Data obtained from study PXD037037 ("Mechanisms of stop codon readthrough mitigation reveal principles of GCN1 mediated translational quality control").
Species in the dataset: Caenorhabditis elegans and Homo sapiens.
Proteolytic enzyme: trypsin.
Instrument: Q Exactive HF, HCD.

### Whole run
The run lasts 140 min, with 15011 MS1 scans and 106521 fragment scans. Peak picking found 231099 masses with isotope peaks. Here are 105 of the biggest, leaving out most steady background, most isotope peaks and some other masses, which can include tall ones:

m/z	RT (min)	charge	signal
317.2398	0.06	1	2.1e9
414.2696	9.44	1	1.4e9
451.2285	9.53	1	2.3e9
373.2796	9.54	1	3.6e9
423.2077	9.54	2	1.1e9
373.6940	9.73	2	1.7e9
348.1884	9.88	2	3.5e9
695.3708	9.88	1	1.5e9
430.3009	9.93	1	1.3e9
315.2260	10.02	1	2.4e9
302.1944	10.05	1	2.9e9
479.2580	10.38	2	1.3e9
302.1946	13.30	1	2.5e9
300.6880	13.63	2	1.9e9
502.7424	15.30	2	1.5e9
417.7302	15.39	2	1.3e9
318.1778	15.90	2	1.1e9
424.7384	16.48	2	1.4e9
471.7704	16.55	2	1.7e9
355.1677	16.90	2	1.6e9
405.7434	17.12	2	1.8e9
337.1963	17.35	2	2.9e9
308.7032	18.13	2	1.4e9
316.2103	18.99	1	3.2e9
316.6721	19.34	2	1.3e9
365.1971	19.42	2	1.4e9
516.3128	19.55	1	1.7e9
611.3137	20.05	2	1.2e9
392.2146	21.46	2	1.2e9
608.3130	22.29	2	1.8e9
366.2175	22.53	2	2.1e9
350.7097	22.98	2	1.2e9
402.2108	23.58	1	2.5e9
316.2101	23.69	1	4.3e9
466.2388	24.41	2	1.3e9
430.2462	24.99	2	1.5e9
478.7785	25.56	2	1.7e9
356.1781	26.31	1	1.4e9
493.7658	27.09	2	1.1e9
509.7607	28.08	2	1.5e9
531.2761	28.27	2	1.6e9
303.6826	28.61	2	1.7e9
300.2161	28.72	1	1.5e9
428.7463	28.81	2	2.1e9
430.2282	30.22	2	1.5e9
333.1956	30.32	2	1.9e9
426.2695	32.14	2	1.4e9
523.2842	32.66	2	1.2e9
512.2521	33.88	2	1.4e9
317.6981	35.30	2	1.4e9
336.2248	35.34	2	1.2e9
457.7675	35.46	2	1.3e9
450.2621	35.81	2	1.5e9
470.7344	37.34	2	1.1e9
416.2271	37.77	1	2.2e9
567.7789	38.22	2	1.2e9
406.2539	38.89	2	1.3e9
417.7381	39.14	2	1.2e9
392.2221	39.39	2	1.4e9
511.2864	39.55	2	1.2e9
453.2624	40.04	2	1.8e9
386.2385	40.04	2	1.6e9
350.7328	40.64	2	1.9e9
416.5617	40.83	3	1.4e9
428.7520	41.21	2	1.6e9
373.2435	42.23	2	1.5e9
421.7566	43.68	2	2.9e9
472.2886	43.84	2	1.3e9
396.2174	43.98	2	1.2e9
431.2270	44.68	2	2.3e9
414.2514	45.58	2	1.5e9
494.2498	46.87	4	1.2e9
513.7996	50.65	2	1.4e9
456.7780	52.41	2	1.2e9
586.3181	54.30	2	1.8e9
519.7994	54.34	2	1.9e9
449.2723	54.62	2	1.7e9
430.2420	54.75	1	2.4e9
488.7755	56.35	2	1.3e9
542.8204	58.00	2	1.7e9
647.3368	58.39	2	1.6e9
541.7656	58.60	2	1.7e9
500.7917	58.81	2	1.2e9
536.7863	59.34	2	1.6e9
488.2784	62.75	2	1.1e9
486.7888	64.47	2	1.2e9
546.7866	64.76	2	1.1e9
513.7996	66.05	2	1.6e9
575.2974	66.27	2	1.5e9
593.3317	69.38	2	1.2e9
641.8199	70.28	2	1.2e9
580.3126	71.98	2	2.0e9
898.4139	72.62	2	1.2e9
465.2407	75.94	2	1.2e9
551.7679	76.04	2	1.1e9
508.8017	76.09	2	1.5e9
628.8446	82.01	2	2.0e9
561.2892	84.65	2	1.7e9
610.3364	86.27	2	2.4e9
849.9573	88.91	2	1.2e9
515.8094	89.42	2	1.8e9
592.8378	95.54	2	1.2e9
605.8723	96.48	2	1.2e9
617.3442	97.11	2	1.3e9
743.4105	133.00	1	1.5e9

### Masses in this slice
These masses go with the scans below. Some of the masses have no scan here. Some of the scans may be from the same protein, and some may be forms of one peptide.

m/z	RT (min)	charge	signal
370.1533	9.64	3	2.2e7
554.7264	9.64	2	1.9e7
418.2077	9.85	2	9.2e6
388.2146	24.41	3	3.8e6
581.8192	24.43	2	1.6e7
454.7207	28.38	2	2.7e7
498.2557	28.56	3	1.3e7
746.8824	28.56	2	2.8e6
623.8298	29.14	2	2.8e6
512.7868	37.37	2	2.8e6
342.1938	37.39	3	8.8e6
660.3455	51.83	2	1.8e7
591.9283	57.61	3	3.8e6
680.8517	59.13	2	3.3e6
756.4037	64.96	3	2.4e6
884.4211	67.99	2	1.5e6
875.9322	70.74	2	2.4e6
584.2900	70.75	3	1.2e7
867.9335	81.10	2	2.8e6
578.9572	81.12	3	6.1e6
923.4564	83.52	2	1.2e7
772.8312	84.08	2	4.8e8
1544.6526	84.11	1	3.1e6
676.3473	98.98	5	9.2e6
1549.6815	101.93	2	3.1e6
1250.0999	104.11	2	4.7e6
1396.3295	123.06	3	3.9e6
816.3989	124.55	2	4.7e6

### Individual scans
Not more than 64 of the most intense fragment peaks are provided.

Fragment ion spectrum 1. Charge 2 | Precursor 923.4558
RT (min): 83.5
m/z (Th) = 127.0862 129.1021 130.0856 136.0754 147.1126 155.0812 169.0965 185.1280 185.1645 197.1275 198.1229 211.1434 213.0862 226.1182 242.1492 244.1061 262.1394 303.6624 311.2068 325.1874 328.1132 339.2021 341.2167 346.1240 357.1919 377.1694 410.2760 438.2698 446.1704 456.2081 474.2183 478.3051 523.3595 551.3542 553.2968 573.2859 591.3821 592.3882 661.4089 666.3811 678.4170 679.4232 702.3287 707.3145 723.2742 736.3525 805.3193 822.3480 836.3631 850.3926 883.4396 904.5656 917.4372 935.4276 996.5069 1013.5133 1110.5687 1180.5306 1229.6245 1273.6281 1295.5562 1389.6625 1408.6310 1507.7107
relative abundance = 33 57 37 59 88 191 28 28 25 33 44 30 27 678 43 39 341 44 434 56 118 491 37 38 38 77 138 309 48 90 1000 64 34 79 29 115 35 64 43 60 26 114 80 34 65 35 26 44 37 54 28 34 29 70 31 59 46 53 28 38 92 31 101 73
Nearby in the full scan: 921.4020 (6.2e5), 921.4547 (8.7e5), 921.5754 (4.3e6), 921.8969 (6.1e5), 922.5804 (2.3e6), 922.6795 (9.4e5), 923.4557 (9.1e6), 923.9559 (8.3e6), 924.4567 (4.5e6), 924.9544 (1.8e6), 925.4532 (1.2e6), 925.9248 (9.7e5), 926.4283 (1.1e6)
Peak identities: a2 at 127.0862 | y1-H2O at 129.1021 | y1-NH3 at 130.0856 | immonium Y at 136.0754 | y1 at 147.1126 | b2 at 155.0812 | int AI at 185.1280 | int VP at 197.1275 | a3 at 198.1229 | int PD at 213.0862 | b3 at 226.1182 | int GAI at 242.1492 | y2 at 262.1394 | a4 at 311.2068 | int PDD at 328.1132 | b4 at 339.2021 | int GAIV at 341.2167 | y3 at 377.1694 | a5 at 410.2760 | b5 at 438.2698 | int IDC(cam)G at 446.1704 | y4-H2O at 456.2081 | y4 at 474.2183 | a6 at 523.3595 | b6 at 551.3542 | y5 at 573.2859 | b7 at 666.3811 | y6 at 736.3525 | y7 at 850.3926 | b9 at 883.4396 | b11 at 1110.5687 | y10 at 1180.5306 | b12 at 1273.6281 | y11 at 1295.5562 | y12 at 1408.6310 | y13 at 1507.7107
Best candidate: PGAIVIDC(cam)GINYVPDDK [99%]
From: C-1-tetrahydrofolate synthase, cytoplasmic (MTHFD1, P11586, Homo sapiens)

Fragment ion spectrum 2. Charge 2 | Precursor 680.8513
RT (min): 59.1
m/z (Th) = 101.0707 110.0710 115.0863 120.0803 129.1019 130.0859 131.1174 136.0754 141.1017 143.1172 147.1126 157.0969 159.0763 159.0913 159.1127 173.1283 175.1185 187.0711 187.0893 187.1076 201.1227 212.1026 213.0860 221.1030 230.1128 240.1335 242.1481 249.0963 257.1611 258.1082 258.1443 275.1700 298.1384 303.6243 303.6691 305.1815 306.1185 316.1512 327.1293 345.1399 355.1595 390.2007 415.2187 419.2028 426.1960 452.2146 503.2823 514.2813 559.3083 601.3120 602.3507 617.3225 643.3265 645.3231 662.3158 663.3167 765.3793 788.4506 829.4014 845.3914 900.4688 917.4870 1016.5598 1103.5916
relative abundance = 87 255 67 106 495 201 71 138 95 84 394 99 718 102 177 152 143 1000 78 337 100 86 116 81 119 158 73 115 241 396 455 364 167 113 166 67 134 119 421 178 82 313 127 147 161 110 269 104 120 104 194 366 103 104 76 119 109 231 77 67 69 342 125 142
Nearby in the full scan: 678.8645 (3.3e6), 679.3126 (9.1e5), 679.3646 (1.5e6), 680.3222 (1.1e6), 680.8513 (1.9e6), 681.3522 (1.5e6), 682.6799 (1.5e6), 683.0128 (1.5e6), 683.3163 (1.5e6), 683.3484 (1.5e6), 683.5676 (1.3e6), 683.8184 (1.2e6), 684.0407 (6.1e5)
Peak identities: immonium Q at 101.0707 | y1-H2O at 129.1019 | y1-NH3 at 130.0859 | y1 at 147.1126 | a2 at 159.0763 | int SV-CO at 159.1127 | b2 at 187.0711 | int SV at 187.1076 | a3 at 230.1128 | y2-H2O at 257.1611 | b3 at 258.1082 | y2-NH3 at 258.1443 | y2 at 275.1700 | int EK(cm)-H2O at 298.1384 | int EK(cm) at 316.1512 | b4-H2O at 327.1293 | b4 at 345.1399 | y3 at 390.2007 | int VEK(cm) at 415.2187 | b5-H2O at 426.1960 | y4 at 503.2823 | y5 at 602.3507 | y6 at 788.4506 | y7-NH3 at 900.4688 | y7 at 917.4870 | y8 at 1016.5598 | y9 at 1103.5916
Best candidate: DAASVEK(cm)VLDQK [75%]
From: Heterogeneous nuclear ribonucleoprotein A/B (HNRNPAB, Q99729, Homo sapiens), if the peptide is right

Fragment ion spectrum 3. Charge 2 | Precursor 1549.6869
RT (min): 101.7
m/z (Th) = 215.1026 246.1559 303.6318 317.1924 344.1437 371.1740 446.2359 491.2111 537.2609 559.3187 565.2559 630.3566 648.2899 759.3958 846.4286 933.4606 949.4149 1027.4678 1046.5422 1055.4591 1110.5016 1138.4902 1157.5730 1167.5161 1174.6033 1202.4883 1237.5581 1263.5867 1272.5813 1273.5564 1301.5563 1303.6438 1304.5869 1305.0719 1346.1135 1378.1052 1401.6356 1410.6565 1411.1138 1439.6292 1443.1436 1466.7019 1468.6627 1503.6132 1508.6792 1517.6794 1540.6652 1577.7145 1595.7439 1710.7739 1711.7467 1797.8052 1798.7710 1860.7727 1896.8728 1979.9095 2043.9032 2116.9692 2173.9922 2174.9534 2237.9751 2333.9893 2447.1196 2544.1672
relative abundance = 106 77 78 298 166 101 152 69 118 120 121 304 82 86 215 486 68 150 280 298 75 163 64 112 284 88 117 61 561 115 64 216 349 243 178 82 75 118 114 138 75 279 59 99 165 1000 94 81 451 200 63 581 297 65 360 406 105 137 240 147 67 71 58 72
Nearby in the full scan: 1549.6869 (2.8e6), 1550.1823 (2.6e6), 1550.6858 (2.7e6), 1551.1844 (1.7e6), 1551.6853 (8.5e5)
Peak identities: b2 at 215.1026 | y2 at 246.1559 | y3 at 317.1924 | b3 at 344.1437 | int PLC(cam) at 371.1740 | y4 at 446.2359 | b4 at 491.2111 | y5 at 559.3187 | int PLC(cam)GH at 565.2559 | y6 at 630.3566 | y7 at 759.3958 | y8 at 846.4286 | y9 at 933.4606 | a9 at 1027.4678 | y10 at 1046.5422 | b9 at 1055.4591 | y20-H2O²⁺ at 1110.5016 | b10-CH4SO at 1138.4902 | y11-NH3 at 1157.5730 | y11 at 1174.6033 | b10 at 1202.4883 | b11-CH4SO at 1237.5581 | y23-CH4SO²⁺ at 1272.5813 | a11 at 1273.5564 | b11 at 1301.5563 | y12 at 1303.6438 | y23²⁺ at 1304.5869 | y24-CH4SO²⁺ at 1346.1135 | y24²⁺ at 1378.1052 | y13 at 1466.7019 | b13 at 1503.6132 | prec-CH4SO²⁺ at 1517.6794 | prec-H2O²⁺ at 1540.6652 | y14-H2O at 1577.7145 | y14 at 1595.7439 | y15 at 1710.7739 | y16 at 1797.8052 | b16-CH4SO at 1860.7727 | y17 at 1896.8728 | y18-CH4SO at 1979.9095 | y18 at 2043.9032 | y19-CH4SO at 2116.9692 | y20-CH4SO at 2173.9922 | y20 at 2237.9751 | y23-CH4SO at 2544.1672
Best candidate: VDEFPLC(cam)GHM(ox)VSDEYEQLSSEALEAAR [99%]
From: Large ribosomal subunit protein uL16 (RPL10, P27635, Homo sapiens)

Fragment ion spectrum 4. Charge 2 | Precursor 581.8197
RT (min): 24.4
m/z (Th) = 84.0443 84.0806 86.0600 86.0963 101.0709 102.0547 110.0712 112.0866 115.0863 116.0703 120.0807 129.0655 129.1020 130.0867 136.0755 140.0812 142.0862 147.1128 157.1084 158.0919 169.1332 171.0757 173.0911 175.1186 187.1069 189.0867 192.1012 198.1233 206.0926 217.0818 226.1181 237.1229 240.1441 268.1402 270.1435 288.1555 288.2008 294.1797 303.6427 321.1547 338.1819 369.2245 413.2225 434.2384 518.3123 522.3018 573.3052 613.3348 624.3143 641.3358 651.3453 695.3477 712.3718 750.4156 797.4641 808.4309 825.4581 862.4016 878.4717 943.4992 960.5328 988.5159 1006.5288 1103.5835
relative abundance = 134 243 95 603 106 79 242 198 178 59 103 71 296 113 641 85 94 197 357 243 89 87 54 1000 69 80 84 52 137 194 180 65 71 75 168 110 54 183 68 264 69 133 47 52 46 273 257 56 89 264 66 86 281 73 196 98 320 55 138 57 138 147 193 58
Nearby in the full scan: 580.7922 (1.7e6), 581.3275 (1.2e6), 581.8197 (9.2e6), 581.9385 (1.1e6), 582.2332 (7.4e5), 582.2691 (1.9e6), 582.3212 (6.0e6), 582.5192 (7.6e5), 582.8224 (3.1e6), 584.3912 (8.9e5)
Peak identities: immonium E-H2O at 84.0443 | immonium L/I at 86.0963 | immonium Q at 101.0709 | immonium E at 102.0547 | immonium R-NH3 at 112.0866 | immonium Y at 136.0755 | y1-H2O at 157.1084 | y1-NH3 at 158.0919 | y1 at 175.1186 | b2-NH3 at 268.1402 | y2-NH3 at 321.1547 | y2 at 338.1819 | b3 at 413.2225 | y3-NH3 at 434.2384 | y4 at 522.3018 | prec-NH3²⁺ at 573.3052 | b5-NH3 at 624.3143 | b5 at 641.3358 | y5 at 651.3453 | b6-NH3 at 695.3477 | b6 at 712.3718 | y6 at 750.4156 | a7 at 797.4641 | b7-NH3 at 808.4309 | b7 at 825.4581 | y7 at 878.4717 | b8 at 988.5159 | y8 at 1006.5288
Best candidate: RQQVEALYR [99%]
From: Small ribosomal subunit protein uS2m (MRPS2, Q9Y399, Homo sapiens)

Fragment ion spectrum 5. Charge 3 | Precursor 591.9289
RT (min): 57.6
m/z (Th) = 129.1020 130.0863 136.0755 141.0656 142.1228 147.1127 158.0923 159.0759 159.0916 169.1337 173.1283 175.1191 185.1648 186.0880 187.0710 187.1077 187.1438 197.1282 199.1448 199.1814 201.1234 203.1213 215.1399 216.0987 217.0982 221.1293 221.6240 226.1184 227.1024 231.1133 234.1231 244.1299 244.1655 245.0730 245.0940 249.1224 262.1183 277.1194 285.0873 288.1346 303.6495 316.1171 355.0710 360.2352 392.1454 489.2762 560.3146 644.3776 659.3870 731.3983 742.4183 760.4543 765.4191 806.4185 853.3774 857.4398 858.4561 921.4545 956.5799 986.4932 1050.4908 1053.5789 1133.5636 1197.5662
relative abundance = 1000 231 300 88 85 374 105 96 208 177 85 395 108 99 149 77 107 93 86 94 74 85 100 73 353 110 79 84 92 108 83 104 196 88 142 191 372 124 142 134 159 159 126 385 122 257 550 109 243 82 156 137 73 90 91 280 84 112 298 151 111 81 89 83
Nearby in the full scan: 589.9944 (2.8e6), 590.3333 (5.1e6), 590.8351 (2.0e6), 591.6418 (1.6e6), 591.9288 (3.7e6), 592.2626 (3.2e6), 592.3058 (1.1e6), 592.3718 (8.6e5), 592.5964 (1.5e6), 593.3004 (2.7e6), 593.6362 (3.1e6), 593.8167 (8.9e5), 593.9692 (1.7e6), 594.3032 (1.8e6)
Peak identities: y1-NH3 at 158.0923 | y1 at 175.1191 | a2 at 234.1231 | b2-NH3 at 245.0940 | b2 at 262.1183 | y2 at 360.2352 | int DEF at 392.1454 | y3 at 489.2762 | y4 at 560.3146 | y5 at 659.3870 | y6-CH4SO at 742.4183 | y6 at 806.4185 | y7 at 921.4545 | y8-CH4SO at 986.4932 | y8 at 1050.4908 | y9-CH4SO at 1133.5636 | y9 at 1197.5662
Best candidate: FNADEFEDM(ox)VAEK(cam)R [75%]
From: Large ribosomal subunit protein uL16 (RPL10, P27635, Homo sapiens), if the peptide is right

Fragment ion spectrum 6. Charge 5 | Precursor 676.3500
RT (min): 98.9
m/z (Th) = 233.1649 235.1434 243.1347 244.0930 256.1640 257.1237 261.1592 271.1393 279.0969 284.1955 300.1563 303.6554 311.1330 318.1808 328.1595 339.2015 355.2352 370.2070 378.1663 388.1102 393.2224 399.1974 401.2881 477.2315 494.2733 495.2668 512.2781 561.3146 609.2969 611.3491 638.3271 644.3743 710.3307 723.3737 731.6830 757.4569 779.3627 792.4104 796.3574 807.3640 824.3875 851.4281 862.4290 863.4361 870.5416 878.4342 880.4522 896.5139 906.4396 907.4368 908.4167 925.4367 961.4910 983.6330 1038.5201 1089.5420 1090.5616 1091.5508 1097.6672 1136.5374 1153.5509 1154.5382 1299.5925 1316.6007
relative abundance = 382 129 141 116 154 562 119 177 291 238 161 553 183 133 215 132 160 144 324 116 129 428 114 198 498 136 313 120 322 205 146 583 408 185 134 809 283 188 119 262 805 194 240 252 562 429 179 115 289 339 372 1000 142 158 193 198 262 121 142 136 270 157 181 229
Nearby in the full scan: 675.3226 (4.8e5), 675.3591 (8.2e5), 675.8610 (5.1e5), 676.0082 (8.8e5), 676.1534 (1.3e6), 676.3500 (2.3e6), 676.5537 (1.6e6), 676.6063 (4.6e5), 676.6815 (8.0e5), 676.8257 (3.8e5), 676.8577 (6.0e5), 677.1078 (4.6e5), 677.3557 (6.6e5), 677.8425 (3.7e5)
Peak identities: b3 at 300.1563 | y3 at 401.2881 | y5 at 644.3743 | y6 at 757.4569 | y7 at 870.5416 | y8 at 983.6330 | y9 at 1097.6672
Best candidate: AEVFN(deam)ALDDDREPRPSLSHENLLINELIR at M+1 [50%] / AEVFNALDDDREPRPSLSHENLLINELIR at M+2 [35%]
From: Centrosomal protein 20 (CEP20, Q96NB1, Homo sapiens)

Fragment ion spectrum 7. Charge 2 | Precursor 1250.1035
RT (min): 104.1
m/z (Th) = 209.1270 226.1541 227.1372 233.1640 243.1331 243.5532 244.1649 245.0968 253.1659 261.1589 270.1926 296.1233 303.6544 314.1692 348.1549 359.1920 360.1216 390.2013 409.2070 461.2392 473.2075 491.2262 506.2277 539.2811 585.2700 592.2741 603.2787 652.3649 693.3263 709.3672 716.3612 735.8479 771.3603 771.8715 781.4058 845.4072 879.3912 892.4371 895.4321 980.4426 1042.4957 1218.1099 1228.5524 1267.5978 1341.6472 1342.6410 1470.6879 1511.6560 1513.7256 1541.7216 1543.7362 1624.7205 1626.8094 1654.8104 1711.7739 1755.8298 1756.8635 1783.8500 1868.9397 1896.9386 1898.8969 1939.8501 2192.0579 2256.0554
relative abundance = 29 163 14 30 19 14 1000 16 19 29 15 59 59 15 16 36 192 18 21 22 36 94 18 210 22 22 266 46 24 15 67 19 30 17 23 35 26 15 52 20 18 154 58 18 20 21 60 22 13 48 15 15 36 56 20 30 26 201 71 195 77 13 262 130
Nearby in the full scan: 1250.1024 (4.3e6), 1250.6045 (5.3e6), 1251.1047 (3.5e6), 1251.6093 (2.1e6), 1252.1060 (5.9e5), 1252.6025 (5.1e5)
Peak identities: y2-H2O at 226.1541 | y2-NH3 at 227.1372 | int EI at 243.1331 | y2 at 244.1649 | int PM(ox) at 245.0968 | b2-NH3 at 253.1659 | b2 at 270.1926 | int IEA at 314.1692 | y3 at 359.1920 | int PM(ox)D at 360.1216 | int LPM(ox)D at 473.2075 | y4 at 506.2277 | y5-CH4SO at 539.2811 | y5-H2O at 585.2700 | y5 at 603.2787 | y6-CH4SO at 652.3649 | b5 at 709.3672 | y6 at 716.3612 | b12²⁺ at 735.8479 | b13²⁺ at 771.3603 | y7-CH4SO at 781.4058 | y7 at 845.4072 | b15²⁺ at 892.4371 | b7 at 895.4321 | b8 at 1042.4957 | prec-CH4SO²⁺ at 1218.1099 | b10 at 1228.5524 | b11 at 1341.6472 | b11 isotope at 1342.6410 | b12 at 1470.6879 | a13 at 1513.7256 | b13 at 1541.7216 | a14 at 1626.8094 | b14 at 1654.8104 | b15 at 1783.8500 | a16 at 1868.9397 | b16 at 1896.9386 | b19-CH4SO at 2192.0579 | b19 at 2256.0554
Best candidate: IREYFGEFGEIEAIELPM(ox)DPK [99%]
From: Heterogeneous nuclear ribonucleoprotein A/B (HNRNPAB, Q99729, Homo sapiens)

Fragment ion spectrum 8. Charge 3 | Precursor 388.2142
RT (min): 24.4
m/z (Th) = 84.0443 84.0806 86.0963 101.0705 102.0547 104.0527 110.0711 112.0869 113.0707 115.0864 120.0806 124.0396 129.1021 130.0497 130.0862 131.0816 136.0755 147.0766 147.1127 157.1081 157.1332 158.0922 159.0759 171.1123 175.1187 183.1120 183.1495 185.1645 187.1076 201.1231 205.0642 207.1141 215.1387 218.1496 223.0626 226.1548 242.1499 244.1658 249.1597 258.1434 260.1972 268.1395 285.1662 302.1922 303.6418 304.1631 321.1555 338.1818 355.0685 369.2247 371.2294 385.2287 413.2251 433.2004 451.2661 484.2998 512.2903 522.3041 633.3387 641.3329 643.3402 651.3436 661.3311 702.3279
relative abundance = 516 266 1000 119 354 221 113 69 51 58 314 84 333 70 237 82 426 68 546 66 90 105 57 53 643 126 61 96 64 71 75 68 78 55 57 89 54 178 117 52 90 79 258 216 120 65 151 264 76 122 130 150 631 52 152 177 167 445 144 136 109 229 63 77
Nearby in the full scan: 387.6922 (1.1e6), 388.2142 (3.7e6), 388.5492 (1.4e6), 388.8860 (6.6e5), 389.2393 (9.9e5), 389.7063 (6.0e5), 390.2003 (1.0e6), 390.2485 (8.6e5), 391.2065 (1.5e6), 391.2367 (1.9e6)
Same neutral mass as scan 4, at another charge and at about the same time. Recurring here: that scan's b3, b5, y1, y2, y4 and y5.
Peak identities: immonium E-H2O at 84.0443 | immonium L/I at 86.0963 | immonium Q at 101.0705 | immonium E at 102.0547 | immonium R-NH3 at 112.0869 | immonium Y at 136.0755 | y1-H2O at 157.1081 | y1-NH3 at 158.0922 | y1 at 175.1187 | b3²⁺ at 207.1141 | b2-NH3 at 268.1395 | b2 at 285.1662 | y2-NH3 at 321.1555 | y2 at 338.1818 | a3 at 385.2287 | b3 at 413.2251 | y3 at 451.2661 | a4 at 484.2998 | b4 at 512.2903 | y4 at 522.3041 | y5-H2O at 633.3387 | b5 at 641.3329 | y5 at 651.3436
Best candidate: RQQVEALYR [99%]
From: Small ribosomal subunit protein uS2m (MRPS2, Q9Y399, Homo sapiens)

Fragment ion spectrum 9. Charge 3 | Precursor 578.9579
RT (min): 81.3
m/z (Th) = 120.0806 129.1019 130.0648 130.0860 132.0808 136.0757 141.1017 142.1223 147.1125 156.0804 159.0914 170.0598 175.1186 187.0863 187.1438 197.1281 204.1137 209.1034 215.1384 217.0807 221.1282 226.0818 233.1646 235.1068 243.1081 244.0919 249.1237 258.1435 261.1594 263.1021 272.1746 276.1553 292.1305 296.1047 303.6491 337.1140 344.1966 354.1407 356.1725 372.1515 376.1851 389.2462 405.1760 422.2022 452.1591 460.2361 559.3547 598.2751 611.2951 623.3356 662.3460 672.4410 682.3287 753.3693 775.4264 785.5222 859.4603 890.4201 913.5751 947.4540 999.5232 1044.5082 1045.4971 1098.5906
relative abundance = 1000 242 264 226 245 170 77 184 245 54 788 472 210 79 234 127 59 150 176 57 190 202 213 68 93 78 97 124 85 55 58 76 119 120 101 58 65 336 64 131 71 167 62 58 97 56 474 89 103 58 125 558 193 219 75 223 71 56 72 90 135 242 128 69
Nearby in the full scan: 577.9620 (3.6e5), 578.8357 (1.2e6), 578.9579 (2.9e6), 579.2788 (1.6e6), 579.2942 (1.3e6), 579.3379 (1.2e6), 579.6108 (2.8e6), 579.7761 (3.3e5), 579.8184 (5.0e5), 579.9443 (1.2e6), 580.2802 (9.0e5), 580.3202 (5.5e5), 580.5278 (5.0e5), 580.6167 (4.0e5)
Peak identities: immonium F at 120.0806 | y1 at 175.1186 | a2 at 187.1438 | b2-H2O at 197.1281 | b2 at 215.1384 | b3-H2O at 344.1966 | int FLD at 376.1851 | y5 at 611.2951 | y6 at 682.3287 | y7 at 753.3693 | y8 at 890.4201 | y9 at 947.4540 | y10 at 1044.5082
Best candidate: ITFLDTPGHAAFSAMR [99%]
From: Translation initiation factor IF-2, mitochondrial (MTIF2, P46199, Homo sapiens)

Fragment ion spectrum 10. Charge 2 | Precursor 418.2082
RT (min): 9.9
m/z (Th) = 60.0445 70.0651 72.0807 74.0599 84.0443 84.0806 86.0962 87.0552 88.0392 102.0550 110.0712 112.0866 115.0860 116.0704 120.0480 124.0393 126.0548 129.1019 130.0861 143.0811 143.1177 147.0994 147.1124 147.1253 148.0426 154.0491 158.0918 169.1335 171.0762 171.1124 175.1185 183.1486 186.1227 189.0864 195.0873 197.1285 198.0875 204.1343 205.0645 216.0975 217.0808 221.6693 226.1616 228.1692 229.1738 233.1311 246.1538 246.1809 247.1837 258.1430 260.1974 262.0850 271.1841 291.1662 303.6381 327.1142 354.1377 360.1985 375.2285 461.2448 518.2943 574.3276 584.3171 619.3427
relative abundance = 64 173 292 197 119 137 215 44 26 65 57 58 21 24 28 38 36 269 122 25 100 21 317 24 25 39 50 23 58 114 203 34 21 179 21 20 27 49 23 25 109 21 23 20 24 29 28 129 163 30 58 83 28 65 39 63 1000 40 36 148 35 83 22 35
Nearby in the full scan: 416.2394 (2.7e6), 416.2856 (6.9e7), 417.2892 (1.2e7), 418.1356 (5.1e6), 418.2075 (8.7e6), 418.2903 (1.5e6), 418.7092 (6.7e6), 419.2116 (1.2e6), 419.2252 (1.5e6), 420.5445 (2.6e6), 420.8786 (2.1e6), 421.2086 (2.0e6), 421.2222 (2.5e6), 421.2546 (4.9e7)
Peak identities: immonium T at 74.0599 | immonium L/I at 86.0962 | a2 at 87.0552 | immonium R-NH3 at 112.0866 | y1-NH3 at 158.0918 | y1 at 175.1185 | b3-CH4SO at 198.0875 | y2 at 246.1538 | b3 at 262.0850 | y3 at 360.1985 | y4 at 461.2448 | y5 at 574.3276
Best candidate: GGM(ox)LTNAR [99%]
From: Small ribosomal subunit protein uS2m (MRPS2, Q9Y399, Homo sapiens)

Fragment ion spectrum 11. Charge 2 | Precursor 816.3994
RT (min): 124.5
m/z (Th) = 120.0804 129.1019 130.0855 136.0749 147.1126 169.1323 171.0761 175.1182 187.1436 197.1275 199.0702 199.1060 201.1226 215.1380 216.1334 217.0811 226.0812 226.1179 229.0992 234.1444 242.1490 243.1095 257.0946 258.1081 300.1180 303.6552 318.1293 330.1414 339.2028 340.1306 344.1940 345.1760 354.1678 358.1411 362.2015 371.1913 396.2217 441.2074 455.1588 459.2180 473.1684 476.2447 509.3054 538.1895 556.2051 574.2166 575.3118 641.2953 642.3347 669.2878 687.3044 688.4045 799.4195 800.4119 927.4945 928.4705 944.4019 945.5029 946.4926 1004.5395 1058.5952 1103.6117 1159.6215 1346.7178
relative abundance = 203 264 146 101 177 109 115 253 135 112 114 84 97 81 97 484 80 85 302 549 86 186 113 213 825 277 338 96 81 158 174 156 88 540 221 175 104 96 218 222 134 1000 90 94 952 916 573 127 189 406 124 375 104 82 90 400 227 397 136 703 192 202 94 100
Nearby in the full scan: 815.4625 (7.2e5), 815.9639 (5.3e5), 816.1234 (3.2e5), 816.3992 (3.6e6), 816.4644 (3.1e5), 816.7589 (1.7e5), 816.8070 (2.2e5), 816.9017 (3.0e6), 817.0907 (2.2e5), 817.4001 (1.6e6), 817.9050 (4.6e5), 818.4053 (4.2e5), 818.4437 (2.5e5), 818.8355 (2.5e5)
Peak identities: y1-H2O at 129.1019 | y1-NH3 at 130.0855 | y1 at 147.1126 | int IT-CO at 187.1436 | int IT-H2O at 197.1275 | int TD-H2O at 199.0702 | int IT at 215.1380 | y2-H2O at 216.1334 | int TD at 217.0811 | a2 at 229.0992 | y2 at 234.1444 | int LQ at 242.1490 | int NQ at 243.1095 | b2 at 257.0946 | int QE at 258.1081 | int TDT-H2O at 300.1180 | int TDT at 318.1293 | int NQS at 330.1414 | b3-H2O at 340.1306 | y3-H2O at 344.1940 | y3-NH3 at 345.1760 | b3 at 358.1411 | y3 at 362.2015 | int LQE at 371.1913 | b4-H2O at 455.1588 | y4-NH3 at 459.2180 | b4 at 473.1684 | y4 at 476.2447 | b5-H2O at 556.2051 | b5 at 574.2166 | y5 at 575.3118 | b6-H2O at 669.2878 | b6 at 687.3044 | y6 at 688.4045 | y7-H2O at 799.4195 | y7-NH3 at 800.4119 | y8-H2O at 927.4945 | y8-NH3 at 928.4705 | b8 at 944.4019 | y8 at 945.5029 | y9 at 1058.5952 | y10 at 1159.6215
Best candidate: C(pyrocam)ITDTLQELVNQSK [75%]
From: Nuclear pore complex protein Nup155 (NUP155, O75694, Homo sapiens), if the peptide is right

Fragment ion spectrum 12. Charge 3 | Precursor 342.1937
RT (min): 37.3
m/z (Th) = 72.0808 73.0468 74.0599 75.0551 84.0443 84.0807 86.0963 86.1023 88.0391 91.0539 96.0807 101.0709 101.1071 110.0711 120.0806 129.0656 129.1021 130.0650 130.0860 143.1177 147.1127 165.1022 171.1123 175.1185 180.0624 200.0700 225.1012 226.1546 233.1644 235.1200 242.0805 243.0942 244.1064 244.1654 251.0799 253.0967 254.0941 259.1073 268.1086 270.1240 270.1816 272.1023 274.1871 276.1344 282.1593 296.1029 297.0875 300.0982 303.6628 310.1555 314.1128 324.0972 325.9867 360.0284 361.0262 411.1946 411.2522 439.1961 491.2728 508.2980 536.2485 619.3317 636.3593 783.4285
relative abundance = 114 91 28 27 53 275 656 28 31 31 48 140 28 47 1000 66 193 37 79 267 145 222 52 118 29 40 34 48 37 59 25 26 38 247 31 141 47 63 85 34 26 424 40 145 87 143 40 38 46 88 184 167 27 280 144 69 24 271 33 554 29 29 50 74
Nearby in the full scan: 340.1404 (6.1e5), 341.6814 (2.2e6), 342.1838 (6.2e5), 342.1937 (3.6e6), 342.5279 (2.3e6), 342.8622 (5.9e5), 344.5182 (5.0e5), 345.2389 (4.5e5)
Peak identities: immonium V at 72.0808 | immonium Q-NH3 at 84.0443 | immonium L/I at 86.0963 | a2 at 101.0709 | immonium H at 110.0711 | immonium F at 120.0806 | b2 at 129.0656 | y1 at 175.1185 | y2 at 274.1871 | y4-NH3 at 491.2728 | y4 at 508.2980 | y5-NH3 at 619.3317 | y5 at 636.3593 | y6 at 783.4285
Best candidate: AGIFQPHVR [99%]
From: Nuclear pore complex protein Nup155 (NUP155, O75694, Homo sapiens)

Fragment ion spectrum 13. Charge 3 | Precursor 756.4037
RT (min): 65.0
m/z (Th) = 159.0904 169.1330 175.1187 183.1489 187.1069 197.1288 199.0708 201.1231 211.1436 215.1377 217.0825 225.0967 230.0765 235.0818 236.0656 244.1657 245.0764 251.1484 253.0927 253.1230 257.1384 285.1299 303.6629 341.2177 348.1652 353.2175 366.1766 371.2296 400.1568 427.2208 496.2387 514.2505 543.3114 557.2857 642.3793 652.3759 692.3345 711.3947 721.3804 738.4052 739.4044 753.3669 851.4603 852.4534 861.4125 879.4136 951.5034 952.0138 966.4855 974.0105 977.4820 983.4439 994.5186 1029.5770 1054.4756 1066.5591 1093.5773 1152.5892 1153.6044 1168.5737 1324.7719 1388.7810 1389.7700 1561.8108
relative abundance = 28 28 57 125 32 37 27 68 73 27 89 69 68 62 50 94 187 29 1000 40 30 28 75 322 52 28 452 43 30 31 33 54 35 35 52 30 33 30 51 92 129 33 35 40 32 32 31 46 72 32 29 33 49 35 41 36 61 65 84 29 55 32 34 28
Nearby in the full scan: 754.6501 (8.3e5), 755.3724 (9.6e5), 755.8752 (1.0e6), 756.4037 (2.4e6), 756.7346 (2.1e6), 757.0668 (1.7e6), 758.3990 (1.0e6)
Peak identities: int PV-CO at 169.1330 | int IP-CO at 183.1489 | int PV at 197.1288 | int TD-H2O at 199.0708 | int IP at 211.1436 | int IT at 215.1377 | int TD at 217.0825 | a2 at 225.0967 | b2-H2O at 235.0818 | y2 at 244.1657 | int HI at 251.1484 | b2 at 253.0927 | y3 at 341.2177 | b3-H2O at 348.1652 | b3 at 366.1766 | int PITD at 427.2208 | int PITDS at 514.2505 | y6-NH3 at 721.3804 | y6 at 738.4052 | b8-H2O at 861.4125 | b8 at 879.4136 | y17²⁺ at 951.5034 | y8-NH3 at 977.4820 | y8 at 994.5186 | y9-CH4SO at 1029.5770 | y9 at 1093.5773 | y12-CH4SO at 1324.7719 | y12 at 1388.7810
Best candidate: DHIPITDSPVVVQQHM(ox)LPPK [90%]
From: Nuclear pore complex protein Nup155 (NUP155, O75694, Homo sapiens)

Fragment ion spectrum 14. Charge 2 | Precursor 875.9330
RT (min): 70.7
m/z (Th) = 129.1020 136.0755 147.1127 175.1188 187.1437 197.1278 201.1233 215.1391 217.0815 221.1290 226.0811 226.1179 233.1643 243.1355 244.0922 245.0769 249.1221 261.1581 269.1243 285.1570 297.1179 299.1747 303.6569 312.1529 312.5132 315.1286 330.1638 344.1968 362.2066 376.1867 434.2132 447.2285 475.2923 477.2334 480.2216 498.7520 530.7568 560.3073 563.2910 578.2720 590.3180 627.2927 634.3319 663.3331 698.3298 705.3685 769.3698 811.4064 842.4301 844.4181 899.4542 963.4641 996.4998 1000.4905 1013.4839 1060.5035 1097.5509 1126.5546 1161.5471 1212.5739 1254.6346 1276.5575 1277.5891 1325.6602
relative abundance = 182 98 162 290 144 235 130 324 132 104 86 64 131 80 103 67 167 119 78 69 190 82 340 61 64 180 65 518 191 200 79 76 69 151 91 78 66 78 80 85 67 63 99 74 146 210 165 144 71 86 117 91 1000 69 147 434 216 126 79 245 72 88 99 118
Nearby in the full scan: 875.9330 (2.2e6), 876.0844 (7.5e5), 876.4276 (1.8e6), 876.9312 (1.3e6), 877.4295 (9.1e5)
Against scan 9, the neutral mass is about 16.00 Da heavier. The peaks in common include that scan's b2 and y1. Shifted by that mass: scan 9's y5 to 627.2927, y6 to 698.3298, y7 to 769.3698, y10 to 1060.5035.
Peak identities: y1 at 175.1188 | a2 at 187.1437 | b2-H2O at 197.1278 | b2 at 215.1391 | int LDT-H2O at 312.1529 | int LDT at 330.1638 | b3-H2O at 344.1968 | b3 at 362.2066 | int FLD at 376.1867 | int PGHAA at 434.2132 | b4 at 475.2923 | int TFLD at 477.2334 | y4 at 480.2216 | y10-CH4SO²⁺ at 498.7520 | y10²⁺ at 530.7568 | y5-CH4SO at 563.2910 | b5 at 590.3180 | y5 at 627.2927 | y6-CH4SO at 634.3319 | y6 at 698.3298 | y7-CH4SO at 705.3685 | y7 at 769.3698 | y8-CH4SO at 842.4301 | y9-CH4SO at 899.4542 | y10-CH4SO at 996.4998 | y10 at 1060.5035 | y11-CH4SO at 1097.5509 | y11 at 1161.5471 | y12-CH4SO at 1212.5739 | y12 at 1276.5575 | y13-CH4SO at 1325.6602
Best candidate: ITFLDTPGHAAFSAM(ox)R [99%]
From: Translation initiation factor IF-2, mitochondrial (MTIF2, P46199, Homo sapiens)

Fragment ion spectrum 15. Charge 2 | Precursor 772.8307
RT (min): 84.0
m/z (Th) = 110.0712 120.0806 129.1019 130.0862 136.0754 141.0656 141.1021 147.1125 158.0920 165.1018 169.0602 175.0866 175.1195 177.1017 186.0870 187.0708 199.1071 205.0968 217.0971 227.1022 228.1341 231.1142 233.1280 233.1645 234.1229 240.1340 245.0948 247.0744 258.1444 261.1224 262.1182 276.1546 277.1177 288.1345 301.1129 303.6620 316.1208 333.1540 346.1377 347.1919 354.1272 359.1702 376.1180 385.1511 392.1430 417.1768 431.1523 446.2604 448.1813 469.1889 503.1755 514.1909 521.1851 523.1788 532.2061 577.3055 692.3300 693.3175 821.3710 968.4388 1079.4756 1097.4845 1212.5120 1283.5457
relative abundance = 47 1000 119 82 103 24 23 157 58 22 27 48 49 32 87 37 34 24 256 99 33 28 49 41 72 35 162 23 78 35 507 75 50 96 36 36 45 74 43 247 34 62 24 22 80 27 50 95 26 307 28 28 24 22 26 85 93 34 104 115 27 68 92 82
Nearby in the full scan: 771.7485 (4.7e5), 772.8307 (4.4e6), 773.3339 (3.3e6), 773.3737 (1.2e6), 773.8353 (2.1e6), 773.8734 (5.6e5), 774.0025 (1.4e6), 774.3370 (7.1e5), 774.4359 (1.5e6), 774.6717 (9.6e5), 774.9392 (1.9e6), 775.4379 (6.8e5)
Peak identities: immonium F at 120.0806 | y1-H2O at 129.1019 | y1-NH3 at 130.0862 | y1 at 147.1125 | int NA-CO at 158.0920 | int NA at 186.0870 | int AD at 187.0708 | int MV at 231.1142 | a2 at 234.1229 | b2-NH3 at 245.0948 | int DM at 247.0744 | y2-H2O at 258.1444 | b2 at 262.1182 | y2 at 276.1546 | int EF at 277.1177 | int NAD at 301.1129 | b3 at 333.1540 | y3 at 347.1919 | int EDM at 376.1180 | int DEF at 392.1430 | int DMVA at 417.1768 | b4-NH3 at 431.1523 | y4 at 446.2604 | b4 at 448.1813 | int DEFE at 521.1851 | y5 at 577.3055 | y6 at 692.3300 | y7 at 821.3710 | y8 at 968.4388 | y9-H2O at 1079.4756 | y9 at 1097.4845 | y10 at 1212.5120 | y11 at 1283.5457
Best candidate: FNADEFEDMVAEK [99%]
From: Large ribosomal subunit protein uL16 (RPL10, P27635, Homo sapiens)

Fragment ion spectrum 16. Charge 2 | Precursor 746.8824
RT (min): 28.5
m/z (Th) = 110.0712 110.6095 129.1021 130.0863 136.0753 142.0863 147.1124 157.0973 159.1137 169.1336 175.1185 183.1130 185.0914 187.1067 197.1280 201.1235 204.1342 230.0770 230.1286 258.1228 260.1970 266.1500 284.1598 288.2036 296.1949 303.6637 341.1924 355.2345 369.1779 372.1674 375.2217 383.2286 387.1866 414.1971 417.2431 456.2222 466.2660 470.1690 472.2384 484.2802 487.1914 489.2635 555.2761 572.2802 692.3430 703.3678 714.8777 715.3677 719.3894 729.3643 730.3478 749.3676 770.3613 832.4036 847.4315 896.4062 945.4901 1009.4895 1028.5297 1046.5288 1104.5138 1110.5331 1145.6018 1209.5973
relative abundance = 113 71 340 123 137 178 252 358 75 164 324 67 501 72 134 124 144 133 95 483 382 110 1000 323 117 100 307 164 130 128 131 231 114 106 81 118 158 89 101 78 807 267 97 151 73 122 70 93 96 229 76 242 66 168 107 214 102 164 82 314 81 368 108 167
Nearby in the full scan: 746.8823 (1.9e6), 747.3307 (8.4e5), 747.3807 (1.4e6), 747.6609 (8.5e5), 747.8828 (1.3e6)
Peak identities: immonium H at 110.0712 | y1-H2O at 129.1021 | y1-NH3 at 130.0863 | y1 at 147.1124 | a2 at 157.0973 | int PV-CO at 169.1336 | int VT-H2O at 183.1130 | b2 at 185.0914 | y2-NH3 at 187.1067 | int PV at 197.1280 | int VT at 201.1235 | y2 at 204.1342 | b3-H2O at 266.1500 | b3 at 284.1598 | int PVV at 296.1949 | y3 at 341.1924 | a4 at 355.2345 | b4 at 383.2286 | y4 at 456.2222 | b5-H2O at 466.2660 | b5 at 484.2802 | y6 at 692.3430 | y13²⁺ at 703.3678 | prec-CH4SO²⁺ at 714.8777 | y7 at 749.3676 | y8-CH4SO at 832.4036 | y8 at 896.4062 | y9-CH4SO at 945.4901 | y9 at 1009.4895 | y10-CH4SO at 1046.5288 | y10 at 1110.5331 | y11-CH4SO at 1145.6018 | y11 at 1209.5973
Best candidate: SPVVTIM(ox)GHVDHGK [99%]
From: Translation initiation factor IF-2, mitochondrial (MTIF2, P46199, Homo sapiens)

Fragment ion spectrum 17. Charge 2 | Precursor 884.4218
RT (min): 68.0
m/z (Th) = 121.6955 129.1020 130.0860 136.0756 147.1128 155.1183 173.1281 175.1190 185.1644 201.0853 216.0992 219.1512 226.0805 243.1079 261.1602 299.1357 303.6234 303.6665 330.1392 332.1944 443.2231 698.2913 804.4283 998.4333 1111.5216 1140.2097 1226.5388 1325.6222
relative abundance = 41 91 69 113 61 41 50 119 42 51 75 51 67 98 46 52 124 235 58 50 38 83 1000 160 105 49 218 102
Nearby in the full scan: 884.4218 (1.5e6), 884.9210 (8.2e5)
Peak identities: immonium Y at 136.0756 | a2 at 173.1281 | y1 at 175.1190 | int SNQ at 330.1392 | b4 at 443.2231 | y5 at 698.2913 | y8 at 998.4333 | y9 at 1111.5216 | y10 at 1226.5388 | y11 at 1325.6222
Best candidate: ISNQVDLSNVC(cam)AQ(deam)YR [80%] / ISNQVDLSN(deam)VC(cam)AQYR [5%]
From: Nuclear pore complex protein Nup155 (NUP155, O75694, Homo sapiens)

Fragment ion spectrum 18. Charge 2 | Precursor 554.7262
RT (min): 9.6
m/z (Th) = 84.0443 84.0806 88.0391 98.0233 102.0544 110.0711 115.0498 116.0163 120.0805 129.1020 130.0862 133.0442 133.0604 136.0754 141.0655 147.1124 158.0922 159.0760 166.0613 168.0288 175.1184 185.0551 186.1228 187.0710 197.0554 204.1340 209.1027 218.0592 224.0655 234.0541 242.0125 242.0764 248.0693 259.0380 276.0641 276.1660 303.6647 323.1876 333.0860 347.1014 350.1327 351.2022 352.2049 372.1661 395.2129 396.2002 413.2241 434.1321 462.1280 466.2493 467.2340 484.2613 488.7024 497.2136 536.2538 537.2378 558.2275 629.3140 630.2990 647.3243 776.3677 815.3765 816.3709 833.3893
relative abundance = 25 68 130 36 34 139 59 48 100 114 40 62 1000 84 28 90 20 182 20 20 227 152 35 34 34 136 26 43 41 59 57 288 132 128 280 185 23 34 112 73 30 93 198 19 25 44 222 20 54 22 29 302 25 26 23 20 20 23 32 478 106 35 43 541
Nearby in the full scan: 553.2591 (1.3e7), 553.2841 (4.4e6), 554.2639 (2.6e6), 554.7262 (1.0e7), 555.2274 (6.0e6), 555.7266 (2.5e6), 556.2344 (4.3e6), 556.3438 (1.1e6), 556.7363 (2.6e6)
Peak identities: immonium E-H2O at 84.0443 | a1 at 88.0391 | immonium E at 102.0544 | immonium H at 110.0711 | immonium C(cam) at 133.0442 | immonium Y at 136.0754 | y1-NH3 at 158.0922 | int GE-CO at 159.0760 | y1 at 175.1184 | int GE at 187.0710 | int AH at 209.1027 | int C(cam)G at 218.0592 | a2 at 248.0693 | b2 at 276.0641 | y2 at 276.1660 | b3 at 333.0860 | int C(cam)GE at 347.1014 | int GEY at 350.1327 | int YAH at 372.1661 | y3-H2O at 395.2129 | y3-NH3 at 396.2002 | y3 at 413.2241 | a4 at 434.1321 | b4 at 462.1280 | y4-H2O at 466.2493 | y4-NH3 at 467.2340 | y4 at 484.2613 | y8-NH3²⁺ at 488.7024 | y8²⁺ at 497.2136 | y5-H2O at 629.3140 | y5-NH3 at 630.2990 | y5 at 647.3243 | y6 at 776.3677 | y7-H2O at 815.3765 | y7 at 833.3893
Best candidate: DC(cam)GEYAHTR [99%]
From: Small ribosomal subunit protein uS2m (MRPS2, Q9Y399, Homo sapiens)

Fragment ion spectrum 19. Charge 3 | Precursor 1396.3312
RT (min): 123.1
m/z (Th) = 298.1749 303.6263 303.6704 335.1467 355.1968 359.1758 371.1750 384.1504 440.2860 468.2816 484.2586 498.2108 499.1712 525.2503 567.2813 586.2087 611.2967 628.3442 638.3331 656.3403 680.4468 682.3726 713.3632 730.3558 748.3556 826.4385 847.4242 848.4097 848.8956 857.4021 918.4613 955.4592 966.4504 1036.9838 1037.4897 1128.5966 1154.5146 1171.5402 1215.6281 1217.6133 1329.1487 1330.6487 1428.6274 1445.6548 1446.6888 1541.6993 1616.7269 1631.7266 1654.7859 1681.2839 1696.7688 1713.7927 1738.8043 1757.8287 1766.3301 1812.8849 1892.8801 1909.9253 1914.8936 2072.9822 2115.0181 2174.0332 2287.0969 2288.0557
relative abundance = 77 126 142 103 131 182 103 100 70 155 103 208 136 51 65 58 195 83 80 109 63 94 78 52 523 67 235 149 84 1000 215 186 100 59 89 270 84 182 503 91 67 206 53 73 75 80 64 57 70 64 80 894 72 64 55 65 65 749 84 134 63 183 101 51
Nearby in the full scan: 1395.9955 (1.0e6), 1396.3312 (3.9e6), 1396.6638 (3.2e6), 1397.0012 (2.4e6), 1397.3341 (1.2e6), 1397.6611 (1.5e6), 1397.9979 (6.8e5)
Peak identities: int PTV at 298.1749 | y2 at 335.1467 | int PTVG at 355.1968 | b3 at 359.1758 | int PC(cam)L at 371.1750 | int PGND at 384.1504 | int PTVGI at 468.2816 | int PC(cam)LI at 484.2586 | y3 at 498.2108 | int PGNDDS at 586.2087 | y4 at 611.2967 | a6 at 628.3442 | b6-H2O at 638.3331 | b6 at 656.3403 | b7 at 713.3632 | y5 at 748.3556 | b8 at 826.4385 | y6 at 847.4242 | y15-H2O²⁺ at 848.4097 | y15-NH3²⁺ at 848.8956 | y15²⁺ at 857.4021 | y7 at 918.4613 | y17²⁺ at 955.4592 | y18²⁺ at 1036.9838 | y18²⁺ isotope at 1037.4897 | y9 at 1128.5966 | y10 at 1215.6281 | y23²⁺ at 1329.1487 | y11 at 1330.6487 | y13-H2O at 1541.6993 | y14 at 1616.7269 | y28²⁺ at 1631.7266 | y29²⁺ at 1681.2839 | y15-NH3 at 1696.7688 | y15 at 1713.7927 | y31-NH3²⁺ at 1757.8287 | y31²⁺ at 1766.3301 | y16 at 1812.8849 | y17-NH3 at 1892.8801 | y17 at 1909.9253 | y34²⁺ at 1914.8936 | y18 at 2072.9822 | b19 at 2115.0181 | y19 at 2174.0332 | y20 at 2287.0969
Best candidate: MNIPTVGIVDTN(deam)C(cam)NPC(cam)LITYPVPGNDDSPLAVHLYC(cam)R [55%] / MNIPTVGIVDTNC(cam)N(deam)PC(cam)LITYPVPGNDDSPLAVHLYC(cam)R [40%]
From: Small ribosomal subunit protein uS2m (MRPS2, Q9Y399, Homo sapiens)

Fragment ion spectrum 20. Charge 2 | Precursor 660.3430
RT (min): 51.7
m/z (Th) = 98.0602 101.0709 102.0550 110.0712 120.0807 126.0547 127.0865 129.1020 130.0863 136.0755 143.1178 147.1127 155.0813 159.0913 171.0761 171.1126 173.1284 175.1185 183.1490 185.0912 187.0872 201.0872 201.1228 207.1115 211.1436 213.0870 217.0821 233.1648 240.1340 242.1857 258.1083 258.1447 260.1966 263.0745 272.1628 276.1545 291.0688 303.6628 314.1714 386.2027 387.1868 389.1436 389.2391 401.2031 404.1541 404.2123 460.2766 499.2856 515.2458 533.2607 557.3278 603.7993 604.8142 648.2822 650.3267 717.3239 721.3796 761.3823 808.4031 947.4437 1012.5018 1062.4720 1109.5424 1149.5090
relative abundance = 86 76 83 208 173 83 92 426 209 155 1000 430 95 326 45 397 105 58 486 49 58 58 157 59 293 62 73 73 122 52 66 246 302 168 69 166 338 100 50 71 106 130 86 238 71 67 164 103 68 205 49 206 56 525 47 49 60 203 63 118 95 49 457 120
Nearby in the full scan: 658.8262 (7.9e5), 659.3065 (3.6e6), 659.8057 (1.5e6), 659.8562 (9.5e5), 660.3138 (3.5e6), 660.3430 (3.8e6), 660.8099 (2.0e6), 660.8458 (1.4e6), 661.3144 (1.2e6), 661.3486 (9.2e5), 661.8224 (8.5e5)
Peak identities: immonium E at 102.0550 | immonium F at 120.0807 | y1-H2O at 129.1020 | y1-NH3 at 130.0863 | y1 at 147.1127 | a2 at 183.1490 | b2 at 211.1436 | y2-H2O at 258.1447 | y2 at 276.1545 | y12²⁺ at 603.7993 | y6 at 650.3267 | y7 at 721.3796 | y8 at 808.4031 | y10 at 1012.5018 | y11 at 1109.5424
Best candidate: LPPGFSASSTVEK [99%]
From: Nuclear pore complex protein Nup155 (NUP155, O75694, Homo sapiens)

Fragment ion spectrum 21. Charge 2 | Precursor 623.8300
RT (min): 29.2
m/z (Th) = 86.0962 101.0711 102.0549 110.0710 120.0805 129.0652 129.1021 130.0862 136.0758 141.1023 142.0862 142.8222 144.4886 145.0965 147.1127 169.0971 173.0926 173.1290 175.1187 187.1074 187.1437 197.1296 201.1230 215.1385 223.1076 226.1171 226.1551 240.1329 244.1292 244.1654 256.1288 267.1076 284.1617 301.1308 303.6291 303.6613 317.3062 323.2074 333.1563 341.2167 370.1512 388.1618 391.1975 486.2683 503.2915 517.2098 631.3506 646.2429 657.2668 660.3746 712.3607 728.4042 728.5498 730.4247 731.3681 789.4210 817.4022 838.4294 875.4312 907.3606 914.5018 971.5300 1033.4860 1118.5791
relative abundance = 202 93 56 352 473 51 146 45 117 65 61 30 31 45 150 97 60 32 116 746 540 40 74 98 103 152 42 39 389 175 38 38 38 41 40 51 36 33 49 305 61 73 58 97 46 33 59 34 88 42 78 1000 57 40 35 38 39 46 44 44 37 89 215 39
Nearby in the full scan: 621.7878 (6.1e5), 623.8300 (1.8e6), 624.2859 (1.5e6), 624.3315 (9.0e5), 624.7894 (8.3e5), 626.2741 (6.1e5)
Peak identities: a2 at 101.0711 | immonium F at 120.0805 | b2 at 129.0652 | y1 at 175.1187 | b4 at 333.1563 | int FGK(cm) at 391.1975 | y9²⁺ at 486.2683 | y5 at 503.2915 | y6 at 631.3506 | y7 at 728.4042 | y8 at 914.5018 | y9 at 971.5300 | y10 at 1118.5791
Best candidate: GAFGK(cm)PQGTVAR [75%]
From: Large ribosomal subunit protein uL16 (RPL10, P27635, Homo sapiens) (or a close relative), if the peptide is right

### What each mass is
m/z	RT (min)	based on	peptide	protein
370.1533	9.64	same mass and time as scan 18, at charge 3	DC(cam)GEYAHTR	MRPS2
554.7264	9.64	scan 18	DC(cam)GEYAHTR	MRPS2
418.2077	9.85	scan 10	GGM(ox)LTNAR	MRPS2
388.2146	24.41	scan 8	RQQVEALYR	MRPS2
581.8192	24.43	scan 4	RQQVEALYR	MRPS2
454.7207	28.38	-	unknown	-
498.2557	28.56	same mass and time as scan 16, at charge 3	SPVVTIM(ox)GHVDHGK	MTIF2
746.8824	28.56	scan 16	SPVVTIM(ox)GHVDHGK	MTIF2
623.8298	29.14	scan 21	GAFGK(cm)PQGTVAR (uncertain)	RPL10 (or a close relative), if the peptide is right
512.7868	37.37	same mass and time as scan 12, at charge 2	AGIFQPHVR	NUP155
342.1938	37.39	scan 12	AGIFQPHVR	NUP155
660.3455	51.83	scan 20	LPPGFSASSTVEK	NUP155
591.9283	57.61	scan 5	FNADEFEDM(ox)VAEK(cam)R (uncertain)	RPL10, if the peptide is right
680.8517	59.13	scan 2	DAASVEK(cm)VLDQK (uncertain)	HNRNPAB, if the peptide is right
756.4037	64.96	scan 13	DHIPITDSPVVVQQHM(ox)LPPK	NUP155
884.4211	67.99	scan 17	ISNQVDLSNVC(cam)AQ(deam)YR (site uncertain)	NUP155
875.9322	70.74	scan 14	ITFLDTPGHAAFSAM(ox)R	MTIF2
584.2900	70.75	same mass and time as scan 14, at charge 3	ITFLDTPGHAAFSAM(ox)R	MTIF2
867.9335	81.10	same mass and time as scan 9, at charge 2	ITFLDTPGHAAFSAMR	MTIF2
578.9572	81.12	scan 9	ITFLDTPGHAAFSAMR	MTIF2
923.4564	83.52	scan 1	PGAIVIDC(cam)GINYVPDDK	MTHFD1
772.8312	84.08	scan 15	FNADEFEDMVAEK	RPL10
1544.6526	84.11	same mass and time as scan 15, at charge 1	FNADEFEDMVAEK	RPL10
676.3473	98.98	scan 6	AEVFN(deam)ALDDDREPRPSLSHENLLINELIR at M+1 (uncertain)	CEP20
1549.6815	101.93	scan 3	VDEFPLC(cam)GHM(ox)VSDEYEQLSSEALEAAR	RPL10
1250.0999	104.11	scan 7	IREYFGEFGEIEAIELPM(ox)DPK	HNRNPAB
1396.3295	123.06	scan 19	MNIPTVGIVDTN(deam)C(cam)NPC(cam)LITYPVPGNDDSPLAVHLYC(cam)R (site uncertain)	MRPS2
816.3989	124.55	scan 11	C(pyrocam)ITDTLQELVNQSK (uncertain)	NUP155, if the peptide is right

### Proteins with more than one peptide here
- Scans 3 and 15: 2 peptides of Large ribosomal subunit protein uL16 (RPL10, P27635, Homo sapiens). These scans cover residues 43-69 and 176-188 of its 214 residues. Scans 5 and 21 may belong here too.
- Scans 4, 8, 10, 18 and 19: 4 peptides of Small ribosomal subunit protein uS2m (MRPS2, Q9Y399, Homo sapiens). These scans cover residues 161-169, 173-180, 215-251 and 264-272 of its 296 residues.
- Scans 9, 14 and 16: 2 peptides of Translation initiation factor IF-2, mitochondrial (MTIF2, P46199, Homo sapiens). These scans cover residues 180-193 and 230-245 of its 727 residues.
- Scans 12, 13, 17 and 20: 4 peptides of Nuclear pore complex protein Nup155 (NUP155, O75694, Homo sapiens). These scans cover residues 154-162, 392-404, 479-498 and 907-921 of its 1391 residues. Scan 11 may belong here too.